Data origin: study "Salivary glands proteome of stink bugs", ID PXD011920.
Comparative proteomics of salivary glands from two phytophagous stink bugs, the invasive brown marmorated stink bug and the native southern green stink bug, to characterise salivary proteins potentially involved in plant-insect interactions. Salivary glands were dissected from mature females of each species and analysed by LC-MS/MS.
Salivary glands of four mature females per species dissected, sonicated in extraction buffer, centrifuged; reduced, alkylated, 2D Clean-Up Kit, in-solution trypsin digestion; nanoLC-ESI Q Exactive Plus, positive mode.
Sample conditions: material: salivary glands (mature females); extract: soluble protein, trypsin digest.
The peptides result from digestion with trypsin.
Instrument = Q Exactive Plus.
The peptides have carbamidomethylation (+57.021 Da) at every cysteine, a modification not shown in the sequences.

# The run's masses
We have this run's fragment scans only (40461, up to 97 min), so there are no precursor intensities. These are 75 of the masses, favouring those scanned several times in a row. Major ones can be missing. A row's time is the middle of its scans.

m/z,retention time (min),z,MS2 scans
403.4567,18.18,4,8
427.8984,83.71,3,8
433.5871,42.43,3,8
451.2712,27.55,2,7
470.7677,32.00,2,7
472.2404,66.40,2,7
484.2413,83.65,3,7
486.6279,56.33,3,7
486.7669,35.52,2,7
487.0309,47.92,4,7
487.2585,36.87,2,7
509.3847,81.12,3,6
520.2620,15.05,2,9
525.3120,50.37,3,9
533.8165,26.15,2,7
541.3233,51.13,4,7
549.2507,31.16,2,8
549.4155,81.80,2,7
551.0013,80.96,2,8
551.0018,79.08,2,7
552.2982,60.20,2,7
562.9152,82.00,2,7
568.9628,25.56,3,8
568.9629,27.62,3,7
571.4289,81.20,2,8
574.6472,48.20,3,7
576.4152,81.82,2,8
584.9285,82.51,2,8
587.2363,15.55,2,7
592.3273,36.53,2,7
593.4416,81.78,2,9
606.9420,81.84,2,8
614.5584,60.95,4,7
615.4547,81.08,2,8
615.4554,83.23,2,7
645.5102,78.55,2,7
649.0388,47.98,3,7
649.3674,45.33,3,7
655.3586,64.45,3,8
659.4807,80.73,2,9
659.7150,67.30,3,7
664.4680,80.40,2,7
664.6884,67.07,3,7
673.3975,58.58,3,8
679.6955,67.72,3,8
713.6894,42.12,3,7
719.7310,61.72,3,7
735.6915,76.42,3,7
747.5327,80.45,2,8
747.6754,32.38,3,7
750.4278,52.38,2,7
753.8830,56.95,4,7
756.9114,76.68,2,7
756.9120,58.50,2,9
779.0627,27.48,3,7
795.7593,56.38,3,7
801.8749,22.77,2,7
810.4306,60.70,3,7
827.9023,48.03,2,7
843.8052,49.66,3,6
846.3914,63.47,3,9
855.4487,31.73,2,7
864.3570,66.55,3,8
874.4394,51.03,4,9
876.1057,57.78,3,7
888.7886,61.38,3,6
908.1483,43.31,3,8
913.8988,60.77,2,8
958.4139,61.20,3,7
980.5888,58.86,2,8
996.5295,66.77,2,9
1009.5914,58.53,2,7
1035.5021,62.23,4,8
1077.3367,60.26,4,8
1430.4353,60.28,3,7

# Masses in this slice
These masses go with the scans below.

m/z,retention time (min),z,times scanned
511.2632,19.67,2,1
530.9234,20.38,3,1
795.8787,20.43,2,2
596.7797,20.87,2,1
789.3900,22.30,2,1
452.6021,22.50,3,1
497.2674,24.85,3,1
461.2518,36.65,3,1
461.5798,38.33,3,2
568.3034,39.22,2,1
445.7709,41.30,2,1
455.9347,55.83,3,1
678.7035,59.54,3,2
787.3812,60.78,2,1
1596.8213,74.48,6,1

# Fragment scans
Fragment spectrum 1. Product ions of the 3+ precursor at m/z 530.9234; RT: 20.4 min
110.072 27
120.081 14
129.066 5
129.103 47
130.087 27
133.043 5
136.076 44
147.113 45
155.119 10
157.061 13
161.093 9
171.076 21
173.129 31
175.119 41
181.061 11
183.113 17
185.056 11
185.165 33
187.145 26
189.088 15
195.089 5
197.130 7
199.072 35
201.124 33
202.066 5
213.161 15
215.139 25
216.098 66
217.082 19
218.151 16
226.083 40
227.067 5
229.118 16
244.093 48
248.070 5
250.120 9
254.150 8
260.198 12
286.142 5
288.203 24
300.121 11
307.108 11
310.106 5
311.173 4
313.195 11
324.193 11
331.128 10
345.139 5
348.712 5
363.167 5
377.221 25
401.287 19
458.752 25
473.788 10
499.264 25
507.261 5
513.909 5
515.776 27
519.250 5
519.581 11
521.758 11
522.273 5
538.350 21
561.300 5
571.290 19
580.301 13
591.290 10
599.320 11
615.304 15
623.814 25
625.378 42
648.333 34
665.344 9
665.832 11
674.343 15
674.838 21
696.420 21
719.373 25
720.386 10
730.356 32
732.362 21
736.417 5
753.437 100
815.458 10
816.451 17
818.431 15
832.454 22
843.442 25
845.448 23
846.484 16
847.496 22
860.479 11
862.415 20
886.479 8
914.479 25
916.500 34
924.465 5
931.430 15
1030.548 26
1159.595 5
Rank 1: NETSENYGASHILR
Confidence in the match: high
Fragment annotation:
  175.119 y(1)
  288.203 y(2)
  401.287 y(3)
  538.350 y(4)
  625.378 y(5)
  313.195 y(5)++
  696.420 y(6)
  348.712 y(6)++
  753.437 y(7)
  377.221 y(7)++
  916.500 y(8)
  458.752 y(8)++
  1030.548 y(9)
  515.776 y(9)++
  1159.595 y(10)
  580.301 y(10)++
  623.814 y(11)++
  674.343 y(12)++
  244.093 b(2)
  345.139 b(3)
  736.417 y(7)-NH3
  507.261 y(9)-NH3++
  571.290 y(10)-H2O++
  615.304 y(11)-NH3++
  665.832 y(12)-NH3++
  730.356 y(13)-NH3++
  226.083 b(2)-H2O
  227.067 b(2)-NH3
  216.098 a(2)
  129.066 int GA
  161.093 int TS-CO
  171.076 int TS-H2O
  189.088 int TS
  199.072 int SE-H2O
  217.082 int SE
  331.128 int SEN
  110.072 immonium H
  136.076 immonium Y

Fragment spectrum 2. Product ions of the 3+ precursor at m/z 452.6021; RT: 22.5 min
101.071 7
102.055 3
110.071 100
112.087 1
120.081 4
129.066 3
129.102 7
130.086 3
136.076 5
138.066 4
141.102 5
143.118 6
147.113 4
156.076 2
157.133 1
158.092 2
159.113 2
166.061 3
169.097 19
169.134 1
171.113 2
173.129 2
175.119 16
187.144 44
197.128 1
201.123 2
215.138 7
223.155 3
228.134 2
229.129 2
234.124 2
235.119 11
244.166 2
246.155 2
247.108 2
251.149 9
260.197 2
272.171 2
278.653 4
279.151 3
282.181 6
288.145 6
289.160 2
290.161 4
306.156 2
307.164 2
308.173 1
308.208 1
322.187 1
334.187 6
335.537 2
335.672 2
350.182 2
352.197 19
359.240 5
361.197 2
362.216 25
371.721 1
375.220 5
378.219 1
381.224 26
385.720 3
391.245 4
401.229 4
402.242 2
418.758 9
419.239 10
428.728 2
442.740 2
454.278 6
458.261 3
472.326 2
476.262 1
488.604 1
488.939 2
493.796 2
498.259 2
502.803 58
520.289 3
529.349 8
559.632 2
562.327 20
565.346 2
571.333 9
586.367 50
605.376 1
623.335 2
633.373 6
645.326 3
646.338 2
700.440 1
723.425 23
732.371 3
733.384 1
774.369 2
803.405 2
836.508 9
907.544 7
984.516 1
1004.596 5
Rank 1: TLHPAIHGGILAR
Confidence in the match: high
Fragment annotation:
  175.119 y(1)
  246.155 y(2)
  359.240 y(3)
  472.326 y(4)
  529.349 y(5)
  586.367 y(6)
  723.425 y(7)
  362.216 y(7)++
  836.508 y(8)
  418.758 y(8)++
  907.544 y(9)
  454.278 y(9)++
  1004.596 y(10)
  502.803 y(10)++
  335.537 y(10)+++
  571.333 y(11)++
  381.224 y(11)+++
  215.138 b(2)
  352.197 b(3)
  520.289 b(5)
  633.373 b(6)
  385.720 b(7)++
  442.740 b(9)++
  158.092 y(1)-NH3
  229.129 y(2)-NH3
  197.128 b(2)-H2O
  334.187 b(3)-H2O
  187.144 a(2)
  605.376 a(6)
  141.102 int PA-CO
  143.118 int GI-CO
  169.097 int PA
  171.113 int GI
  223.155 int LH-CO
  228.134 int GGI
  235.119 int HP
  251.149 int LH
  282.181 int PAI
  306.156 int HPA
  308.173 int IHG
  322.187 int AIH
  419.239 int LHPA
  476.262 int PAIHG
  110.071 immonium H
  112.087 immonium R-NH3

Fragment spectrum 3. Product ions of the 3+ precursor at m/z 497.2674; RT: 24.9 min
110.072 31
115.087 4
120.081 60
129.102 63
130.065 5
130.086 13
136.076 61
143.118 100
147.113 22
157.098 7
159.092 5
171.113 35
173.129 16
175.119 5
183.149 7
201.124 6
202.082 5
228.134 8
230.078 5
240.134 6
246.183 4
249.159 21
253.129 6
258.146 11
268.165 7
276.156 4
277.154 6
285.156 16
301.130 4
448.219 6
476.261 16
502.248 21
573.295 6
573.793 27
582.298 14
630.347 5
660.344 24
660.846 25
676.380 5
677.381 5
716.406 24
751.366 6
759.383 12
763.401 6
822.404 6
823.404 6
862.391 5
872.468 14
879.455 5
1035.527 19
Rank 1: GLGVQYIEKPEEK
Confidence in the match: high
Fragment annotation:
  147.113 y(1)
  276.156 y(2)
  502.248 y(4)
  630.347 y(5)
  759.383 y(6)
  872.468 y(7)
  1035.527 y(8)
  582.298 y(9)++
  660.344 y(11)++
  171.113 b(2)
  228.134 b(3)
  129.102 y(1)-H2O
  130.086 y(1)-NH3
  258.146 y(2)-H2O
  573.295 y(9)-H2O++
  573.793 y(9)-NH3++
  143.118 a(2)
  157.098 int GV
  249.159 int YI-CO
  277.154 int YI
  285.156 int GVQ
  448.219 int GVQY
  136.076 immonium Y
  660.846 y(11)++ 13C

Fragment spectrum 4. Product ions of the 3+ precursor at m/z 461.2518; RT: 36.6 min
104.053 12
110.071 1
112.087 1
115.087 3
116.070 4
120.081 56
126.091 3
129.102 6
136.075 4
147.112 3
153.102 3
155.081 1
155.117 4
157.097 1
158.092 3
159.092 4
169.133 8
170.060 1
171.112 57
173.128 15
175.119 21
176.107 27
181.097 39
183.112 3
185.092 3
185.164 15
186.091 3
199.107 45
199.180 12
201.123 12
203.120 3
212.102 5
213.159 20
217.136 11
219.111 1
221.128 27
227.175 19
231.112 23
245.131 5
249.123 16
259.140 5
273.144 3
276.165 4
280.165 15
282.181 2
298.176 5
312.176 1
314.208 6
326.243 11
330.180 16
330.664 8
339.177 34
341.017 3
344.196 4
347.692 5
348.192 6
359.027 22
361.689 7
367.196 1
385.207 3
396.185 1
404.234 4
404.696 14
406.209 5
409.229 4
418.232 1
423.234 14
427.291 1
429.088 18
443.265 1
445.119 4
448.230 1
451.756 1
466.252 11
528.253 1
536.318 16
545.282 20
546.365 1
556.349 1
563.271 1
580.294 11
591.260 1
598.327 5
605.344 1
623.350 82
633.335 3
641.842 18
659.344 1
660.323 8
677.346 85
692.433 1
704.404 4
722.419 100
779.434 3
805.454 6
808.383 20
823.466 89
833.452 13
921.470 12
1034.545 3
Rank 1: FTVLLMPNGPHR
Confidence in the match: high
Fragment annotation:
  175.119 y(1)
  312.176 y(2)
  409.229 y(3)
  466.252 y(4)
  580.294 y(5)
  677.346 y(6)
  339.177 y(6)++
  808.383 y(7)
  404.696 y(7)++
  921.470 y(8)
  1034.545 y(9)
  249.123 b(2)
  348.192 b(3)
  158.092 y(1)-NH3
  563.271 y(5)-NH3
  660.323 y(6)-NH3
  330.664 y(6)-NH3++
  396.185 y(7)-NH3++
  231.112 b(2)-H2O
  330.180 b(3)-H2O
  443.265 b(4)-H2O
  556.349 b(5)-H2O
  221.128 a(2)
  314.208 int TVL
  326.243 int VLL
  427.291 int TVLL
  104.053 immonium M
  110.071 immonium H
  112.087 immonium R-NH3
  120.081 immonium F

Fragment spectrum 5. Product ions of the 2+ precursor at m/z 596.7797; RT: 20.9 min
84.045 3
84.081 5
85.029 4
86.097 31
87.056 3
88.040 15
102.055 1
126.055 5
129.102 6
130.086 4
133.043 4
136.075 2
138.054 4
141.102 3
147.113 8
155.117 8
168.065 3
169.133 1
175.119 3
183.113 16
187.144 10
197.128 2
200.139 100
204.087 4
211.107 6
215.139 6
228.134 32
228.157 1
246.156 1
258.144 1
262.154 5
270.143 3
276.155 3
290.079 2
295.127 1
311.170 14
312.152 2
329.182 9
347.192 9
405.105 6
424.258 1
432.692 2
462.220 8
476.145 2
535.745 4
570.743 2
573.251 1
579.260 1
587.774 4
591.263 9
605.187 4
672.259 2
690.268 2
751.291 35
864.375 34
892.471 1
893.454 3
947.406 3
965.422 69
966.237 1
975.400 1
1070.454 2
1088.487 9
Rank 1: NLTLCEDAEK
Confidence in the match: high
Fragment annotation:
  147.113 y(1)
  276.155 y(2)
  347.192 y(3)
  462.220 y(4)
  591.263 y(5)
  751.291 y(6)
  864.375 y(7)
  432.692 y(7)++
  965.422 y(8)
  228.134 b(2)
  329.182 b(3)
  129.102 y(1)-H2O
  130.086 y(1)-NH3
  258.144 y(2)-H2O
  573.251 y(5)-H2O
  947.406 y(8)-H2O
  211.107 b(2)-NH3
  311.170 b(3)-H2O
  312.152 b(3)-NH3
  424.258 b(4)-H2O
  87.056 a(1)
  200.139 a(2)
  587.774 parent-H2O++
  187.144 int LT-CO
  197.128 int LT-H2O
  215.139 int LT
  290.079 int CE
  405.105 int CED
  476.145 int CEDA
  84.045 immonium E-H2O
  84.081 immonium K-NH3
  86.097 immonium L/I
  88.040 immonium D
  102.055 immonium E
  133.043 immonium C(cam)

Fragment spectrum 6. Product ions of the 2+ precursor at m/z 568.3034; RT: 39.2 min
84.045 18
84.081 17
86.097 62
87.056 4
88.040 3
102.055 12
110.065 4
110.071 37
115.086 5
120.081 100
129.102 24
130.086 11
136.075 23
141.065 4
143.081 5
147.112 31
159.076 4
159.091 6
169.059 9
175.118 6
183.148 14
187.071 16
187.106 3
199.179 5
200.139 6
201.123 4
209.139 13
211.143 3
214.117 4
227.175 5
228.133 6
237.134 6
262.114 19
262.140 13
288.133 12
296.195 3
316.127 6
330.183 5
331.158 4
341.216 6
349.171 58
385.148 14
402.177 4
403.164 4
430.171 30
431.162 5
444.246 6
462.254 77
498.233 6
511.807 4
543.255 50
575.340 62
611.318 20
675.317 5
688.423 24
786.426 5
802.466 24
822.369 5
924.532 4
Rank 1: EGFNLILSDK
Confidence in the match: high
Fragment annotation:
  147.112 y(1)
  262.140 y(2)
  349.171 y(3)
  462.254 y(4)
  575.340 y(5)
  688.423 y(6)
  802.466 y(7)
  187.071 b(2)
  129.102 y(1)-H2O
  130.086 y(1)-NH3
  331.158 y(3)-H2O
  444.246 y(4)-H2O
  169.059 b(2)-H2O
  316.127 b(3)-H2O
  430.171 b(4)-H2O
  543.255 b(5)-H2O
  102.055 a(1)
  159.076 a(2)
  199.179 int LI-CO
  200.139 int NL-CO
  201.123 int LS
  227.175 int LI
  228.133 int NL
  341.216 int NLI
  84.045 immonium E-H2O
  84.081 immonium K-NH3
  86.097 immonium L/I
  87.056 immonium N
  88.040 immonium D
  120.081 immonium F

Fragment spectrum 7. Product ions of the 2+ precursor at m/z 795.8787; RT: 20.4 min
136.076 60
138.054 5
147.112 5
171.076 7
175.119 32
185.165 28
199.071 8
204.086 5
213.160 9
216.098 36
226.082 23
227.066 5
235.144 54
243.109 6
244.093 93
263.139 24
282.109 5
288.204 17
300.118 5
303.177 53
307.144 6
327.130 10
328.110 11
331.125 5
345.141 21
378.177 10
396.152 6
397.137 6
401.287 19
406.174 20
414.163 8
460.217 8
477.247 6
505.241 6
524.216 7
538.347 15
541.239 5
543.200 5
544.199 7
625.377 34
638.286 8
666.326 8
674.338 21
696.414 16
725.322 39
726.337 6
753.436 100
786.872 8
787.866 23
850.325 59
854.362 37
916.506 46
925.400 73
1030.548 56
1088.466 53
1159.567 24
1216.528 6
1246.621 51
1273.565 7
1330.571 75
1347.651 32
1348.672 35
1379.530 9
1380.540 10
The same neutral mass as scan 1, at another charge and at about the same time. The peaks in common include that scan's y(3), y(4), y(5), y(6), y(7), y(8), y(9) and y(12)++.
Rank 1: NETSENYGASHILR
Confidence in the match: high
Fragment annotation:
  175.119 y(1)
  288.204 y(2)
  401.287 y(3)
  538.347 y(4)
  625.377 y(5)
  696.414 y(6)
  753.436 y(7)
  916.506 y(8)
  1030.548 y(9)
  1246.621 y(11)
  1347.651 y(12)
  674.338 y(12)++
  244.093 b(2)
  345.141 b(3)
  226.082 b(2)-H2O
  227.066 b(2)-NH3
  327.130 b(3)-H2O
  328.110 b(3)-NH3
  414.163 b(4)-H2O
  543.200 b(5)-H2O
  216.098 a(2)
  786.872 parent-H2O++
  331.125 int SEN
  406.174 int NYGA
  136.076 immonium Y

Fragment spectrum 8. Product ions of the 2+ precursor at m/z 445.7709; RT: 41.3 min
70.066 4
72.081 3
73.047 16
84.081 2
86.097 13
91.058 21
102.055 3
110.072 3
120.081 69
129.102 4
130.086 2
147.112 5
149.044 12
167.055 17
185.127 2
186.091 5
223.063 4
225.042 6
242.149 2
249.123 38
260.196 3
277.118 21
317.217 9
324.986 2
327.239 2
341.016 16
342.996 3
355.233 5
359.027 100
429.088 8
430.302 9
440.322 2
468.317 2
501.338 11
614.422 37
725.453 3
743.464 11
Rank 1: FELALGLK
Confidence in the match: high
Fragment annotation:
  147.112 y(1)
  260.196 y(2)
  317.217 y(3)
  430.302 y(4)
  501.338 y(5)
  614.422 y(6)
  743.464 y(7)
  277.118 b(2)
  129.102 y(1)-H2O
  130.086 y(1)-NH3
  725.453 y(7)-H2O
  249.123 a(2)
  185.127 int LA
  242.149 int ALG
  355.233 int LALG
  84.081 immonium K-NH3
  86.097 immonium L/I
  102.055 immonium E
  120.081 immonium F

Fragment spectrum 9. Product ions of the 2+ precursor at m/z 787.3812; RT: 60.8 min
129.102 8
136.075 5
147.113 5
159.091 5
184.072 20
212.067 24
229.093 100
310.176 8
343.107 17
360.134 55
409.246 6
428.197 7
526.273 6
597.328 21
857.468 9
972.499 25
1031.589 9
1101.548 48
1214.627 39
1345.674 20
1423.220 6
Rank 1: unidentified

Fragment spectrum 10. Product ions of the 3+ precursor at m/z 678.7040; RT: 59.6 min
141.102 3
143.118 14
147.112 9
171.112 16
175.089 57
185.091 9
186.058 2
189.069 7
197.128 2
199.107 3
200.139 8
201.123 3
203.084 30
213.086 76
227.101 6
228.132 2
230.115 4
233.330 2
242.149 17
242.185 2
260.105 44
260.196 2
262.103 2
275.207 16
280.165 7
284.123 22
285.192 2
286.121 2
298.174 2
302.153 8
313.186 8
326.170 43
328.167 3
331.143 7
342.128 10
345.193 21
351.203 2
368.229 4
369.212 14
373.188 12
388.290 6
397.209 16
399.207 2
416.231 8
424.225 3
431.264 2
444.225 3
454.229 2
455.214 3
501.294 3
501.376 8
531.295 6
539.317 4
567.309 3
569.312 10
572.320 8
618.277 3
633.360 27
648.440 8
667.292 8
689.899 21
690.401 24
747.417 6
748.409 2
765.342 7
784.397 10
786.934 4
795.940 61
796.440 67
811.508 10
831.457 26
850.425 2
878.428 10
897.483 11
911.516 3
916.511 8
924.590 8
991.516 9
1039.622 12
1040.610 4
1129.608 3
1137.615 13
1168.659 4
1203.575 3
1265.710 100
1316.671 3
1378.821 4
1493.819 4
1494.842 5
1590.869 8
Rank 1: AMGLAPDLPEDLYFLIKK
Confidence in the match: high
Fragment annotation:
  147.112 y(1)
  275.207 y(2)
  388.290 y(3)
  501.376 y(4)
  648.440 y(5)
  811.508 y(6)
  924.590 y(7)
  1039.622 y(8)
  1168.659 y(9)
  1265.710 y(10)
  633.360 y(10)++
  689.899 y(11)++
  1493.819 y(12)
  747.417 y(12)++
  1590.869 y(13)
  795.940 y(13)++
  831.457 y(14)++
  916.511 y(16)++
  203.084 b(2)
  260.105 b(3)
  373.188 b(4)
  444.225 b(5)
  786.934 y(13)-H2O++
  175.089 a(2)
  345.193 a(4)
  416.231 a(5)
  143.118 int GL-CO
  171.112 int GL
  185.091 int PD-CO
  189.069 int MG
  199.107 int PE-CO
  213.086 int PD
  227.101 int PE
  242.149 int GLA
  242.185 int IK
  284.123 int APD
  302.153 int MGL
  326.170 int PDL
  342.128 int PED
  397.209 int LAPD
  455.214 int DLPE
  618.277 int PEDLY
  667.292 int PDLPED
  765.342 int PEDLYF
  690.401 y(11)++ 13C
  796.440 y(13)++ 13C

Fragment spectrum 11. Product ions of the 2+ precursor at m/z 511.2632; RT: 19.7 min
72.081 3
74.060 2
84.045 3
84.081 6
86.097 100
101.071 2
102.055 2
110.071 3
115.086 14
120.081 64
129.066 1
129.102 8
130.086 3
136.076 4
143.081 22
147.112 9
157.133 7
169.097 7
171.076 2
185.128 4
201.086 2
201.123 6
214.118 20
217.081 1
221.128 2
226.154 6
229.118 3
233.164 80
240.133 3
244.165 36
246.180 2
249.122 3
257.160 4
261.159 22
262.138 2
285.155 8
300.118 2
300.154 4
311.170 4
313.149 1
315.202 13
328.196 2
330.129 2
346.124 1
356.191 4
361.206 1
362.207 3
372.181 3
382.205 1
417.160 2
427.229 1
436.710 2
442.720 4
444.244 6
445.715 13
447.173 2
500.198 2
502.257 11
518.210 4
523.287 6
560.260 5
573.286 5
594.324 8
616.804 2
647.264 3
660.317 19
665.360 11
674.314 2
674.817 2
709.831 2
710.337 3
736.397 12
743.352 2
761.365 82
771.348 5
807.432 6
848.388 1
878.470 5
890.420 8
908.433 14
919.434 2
Rank 1: LFTSEEAPK
Confidence in the match: high
Fragment annotation:
  147.112 y(1)
  244.165 y(2)
  315.202 y(3)
  444.244 y(4)
  573.286 y(5)
  660.317 y(6)
  761.365 y(7)
  908.433 y(8)
  261.159 b(2)
  362.207 b(3)
  129.102 y(1)-H2O
  130.086 y(1)-NH3
  226.154 y(2)-H2O
  743.352 y(7)-H2O
  372.181 y(7)-H2O++
  890.420 y(8)-H2O
  445.715 y(8)-H2O++
  233.164 a(2)
  502.257 parent-H2O++
  169.097 int AP
  201.086 int EA
  217.081 int SE
  221.128 int FT-CO
  249.122 int FT
  330.129 int EEA
  346.124 int SEE
  417.160 int SEEA
  447.173 int TSEE
  74.060 immonium T
  84.045 immonium E-H2O
  84.081 immonium K-NH3
  86.097 immonium L/I
  102.055 immonium E
  120.081 immonium F

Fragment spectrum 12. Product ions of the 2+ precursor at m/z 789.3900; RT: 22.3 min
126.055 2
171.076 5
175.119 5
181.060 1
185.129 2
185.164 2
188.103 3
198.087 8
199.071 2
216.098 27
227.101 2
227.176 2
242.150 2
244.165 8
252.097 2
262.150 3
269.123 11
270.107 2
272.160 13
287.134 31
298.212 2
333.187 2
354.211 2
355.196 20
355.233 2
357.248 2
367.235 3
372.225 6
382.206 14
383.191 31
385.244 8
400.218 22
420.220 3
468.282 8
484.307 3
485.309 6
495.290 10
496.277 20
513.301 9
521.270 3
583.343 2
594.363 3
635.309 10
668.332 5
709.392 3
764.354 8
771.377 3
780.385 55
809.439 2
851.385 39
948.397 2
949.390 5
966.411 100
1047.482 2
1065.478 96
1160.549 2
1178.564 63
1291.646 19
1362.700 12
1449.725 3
Rank 1: QSALLVDSENTSASR
Confidence in the match: high
Fragment annotation:
  175.119 y(1)
  262.150 y(2)
  333.187 y(3)
  420.220 y(4)
  521.270 y(5)
  635.309 y(6)
  764.354 y(7)
  851.385 y(8)
  966.411 y(9)
  1065.478 y(10)
  1178.564 y(11)
  1291.646 y(12)
  1449.725 y(14)
  216.098 b(2)
  287.134 b(3)
  400.218 b(4)
  513.301 b(5)
  948.397 y(9)-H2O
  949.390 y(9)-NH3
  1160.549 y(11)-H2O
  198.087 b(2)-H2O
  199.071 b(2)-NH3
  269.123 b(3)-H2O
  270.107 b(3)-NH3
  382.206 b(4)-H2O
  383.191 b(4)-NH3
  495.290 b(5)-H2O
  496.277 b(5)-NH3
  594.363 b(6)-H2O
  709.392 b(7)-H2O
  188.103 a(2)
  372.225 a(4)
  485.309 a(5)
  780.385 parent-H2O++
  185.129 int AL
  227.176 int LL
  272.160 int SAL
  298.212 int ALL
  385.244 int SALL

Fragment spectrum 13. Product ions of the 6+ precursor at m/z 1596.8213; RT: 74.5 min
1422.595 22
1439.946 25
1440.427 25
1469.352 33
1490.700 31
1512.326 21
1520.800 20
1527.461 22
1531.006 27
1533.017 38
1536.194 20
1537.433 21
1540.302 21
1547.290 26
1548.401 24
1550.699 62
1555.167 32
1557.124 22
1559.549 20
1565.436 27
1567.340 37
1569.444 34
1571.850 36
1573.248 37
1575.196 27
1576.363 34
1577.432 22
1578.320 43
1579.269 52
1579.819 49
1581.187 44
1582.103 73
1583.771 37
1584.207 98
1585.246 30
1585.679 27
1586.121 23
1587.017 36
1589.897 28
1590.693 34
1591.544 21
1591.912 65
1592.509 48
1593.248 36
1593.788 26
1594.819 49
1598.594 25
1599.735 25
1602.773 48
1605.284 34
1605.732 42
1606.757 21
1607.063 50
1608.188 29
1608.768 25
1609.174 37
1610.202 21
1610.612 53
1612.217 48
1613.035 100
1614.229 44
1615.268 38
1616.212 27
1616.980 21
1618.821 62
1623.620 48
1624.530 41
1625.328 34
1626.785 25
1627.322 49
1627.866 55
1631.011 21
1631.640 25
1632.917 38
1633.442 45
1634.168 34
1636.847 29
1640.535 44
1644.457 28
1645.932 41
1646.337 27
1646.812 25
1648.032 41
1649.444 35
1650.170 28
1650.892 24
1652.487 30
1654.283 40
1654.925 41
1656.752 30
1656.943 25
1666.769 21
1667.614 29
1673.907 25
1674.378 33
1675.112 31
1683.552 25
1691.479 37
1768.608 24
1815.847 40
Rank 1: none found

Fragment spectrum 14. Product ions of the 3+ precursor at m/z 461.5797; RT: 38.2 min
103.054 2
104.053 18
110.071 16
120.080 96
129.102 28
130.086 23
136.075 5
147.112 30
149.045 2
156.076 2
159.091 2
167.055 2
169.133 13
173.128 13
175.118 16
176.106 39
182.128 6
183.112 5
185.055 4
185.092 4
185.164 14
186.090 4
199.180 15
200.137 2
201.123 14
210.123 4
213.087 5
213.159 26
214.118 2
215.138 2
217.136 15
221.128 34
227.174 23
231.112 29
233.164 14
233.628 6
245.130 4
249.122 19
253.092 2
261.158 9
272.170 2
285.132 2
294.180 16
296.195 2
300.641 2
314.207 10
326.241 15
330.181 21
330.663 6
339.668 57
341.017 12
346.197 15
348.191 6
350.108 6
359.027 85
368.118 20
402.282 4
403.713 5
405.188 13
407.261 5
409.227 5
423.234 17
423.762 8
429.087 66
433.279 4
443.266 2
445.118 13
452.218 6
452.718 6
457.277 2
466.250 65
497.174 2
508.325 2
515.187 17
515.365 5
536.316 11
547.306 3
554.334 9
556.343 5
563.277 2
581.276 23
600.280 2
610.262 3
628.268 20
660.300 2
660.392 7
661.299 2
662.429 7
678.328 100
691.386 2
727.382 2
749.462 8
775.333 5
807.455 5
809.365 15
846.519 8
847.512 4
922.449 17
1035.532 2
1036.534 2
Compared with scan 4, this peptide measures about 0.98 Da heavier. Shared peaks include scan 4's b(2), b(3), y(1), y(3) and y(4). Moved by the same mass, divided by the ion's charge: that scan's y(5) to 581.276, y(6) to 678.328, y(6)++ to 339.668, y(7) to 809.365, y(7)++ to 405.188.
Rank 1: FTVLLMPN[+0.9840]GPHR
Confidence in the match: high
Fragment annotation:
  175.118 y(1)
  409.227 y(3)
  466.250 y(4)
  233.628 y(4)++
  581.276 y(5)
  678.328 y(6)
  339.668 y(6)++
  809.365 y(7)
  405.188 y(7)++
  922.449 y(8)
  1035.532 y(9)
  249.122 b(2)
  348.191 b(3)
  661.299 y(6)-NH3
  231.112 b(2)-H2O
  330.181 b(3)-H2O
  443.266 b(4)-H2O
  556.343 b(5)-H2O
  221.128 a(2)
  173.128 int TV-CO
  183.112 int TV-H2O
  185.092 int PN[+0.9840]-CO
  185.164 int VL-CO
  199.180 int LL-CO
  201.123 int TV
  213.087 int PN[+0.9840]
  213.159 int VL
  217.136 int LM-CO
  227.174 int LL
  245.130 int LM
  296.195 int TVL-H2O
  314.207 int TVL
  326.241 int VLL
  104.053 immonium M
  110.071 immonium H
  120.080 immonium F
  1036.534 y(9) 13C

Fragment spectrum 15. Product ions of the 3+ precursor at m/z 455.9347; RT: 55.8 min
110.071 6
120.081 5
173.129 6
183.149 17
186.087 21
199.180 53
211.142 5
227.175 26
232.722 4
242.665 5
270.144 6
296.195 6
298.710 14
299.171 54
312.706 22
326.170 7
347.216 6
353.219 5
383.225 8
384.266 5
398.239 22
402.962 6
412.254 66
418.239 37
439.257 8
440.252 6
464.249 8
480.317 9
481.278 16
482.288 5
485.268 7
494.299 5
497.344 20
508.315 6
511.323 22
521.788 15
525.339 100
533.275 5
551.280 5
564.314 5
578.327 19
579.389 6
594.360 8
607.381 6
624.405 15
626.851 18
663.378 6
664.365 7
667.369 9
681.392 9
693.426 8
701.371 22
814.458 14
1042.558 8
Rank 1: IPLDIIHEFLR
Confidence in the match: high
Fragment annotation:
  564.314 y(4)
  701.371 y(5)
  814.458 y(6)
  1042.558 y(8)
  521.788 y(8)++
  578.327 y(9)++
  626.851 y(10)++
  211.142 b(2)
  439.257 b(4)
  418.239 y(3)-NH3
  183.149 a(2)
  326.170 int PLD
  110.071 immonium H
  120.081 immonium F

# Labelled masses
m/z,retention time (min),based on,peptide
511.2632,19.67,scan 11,LFTSEEAPK
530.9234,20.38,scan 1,NETSENYGASHILR
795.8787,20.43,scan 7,NETSENYGASHILR
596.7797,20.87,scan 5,NLTLCEDAEK
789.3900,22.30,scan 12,QSALLVDSENTSASR
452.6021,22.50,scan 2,TLHPAIHGGILAR
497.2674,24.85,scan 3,GLGVQYIEKPEEK
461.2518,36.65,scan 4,FTVLLMPNGPHR
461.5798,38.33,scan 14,FTVLLMPN[+0.9840]GPHR
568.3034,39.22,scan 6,EGFNLILSDK
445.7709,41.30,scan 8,FELALGLK
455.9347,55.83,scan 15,IPLDIIHEFLR
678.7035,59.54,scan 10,AMGLAPDLPEDLYFLIKK
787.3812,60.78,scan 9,unknown
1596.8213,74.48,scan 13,unknown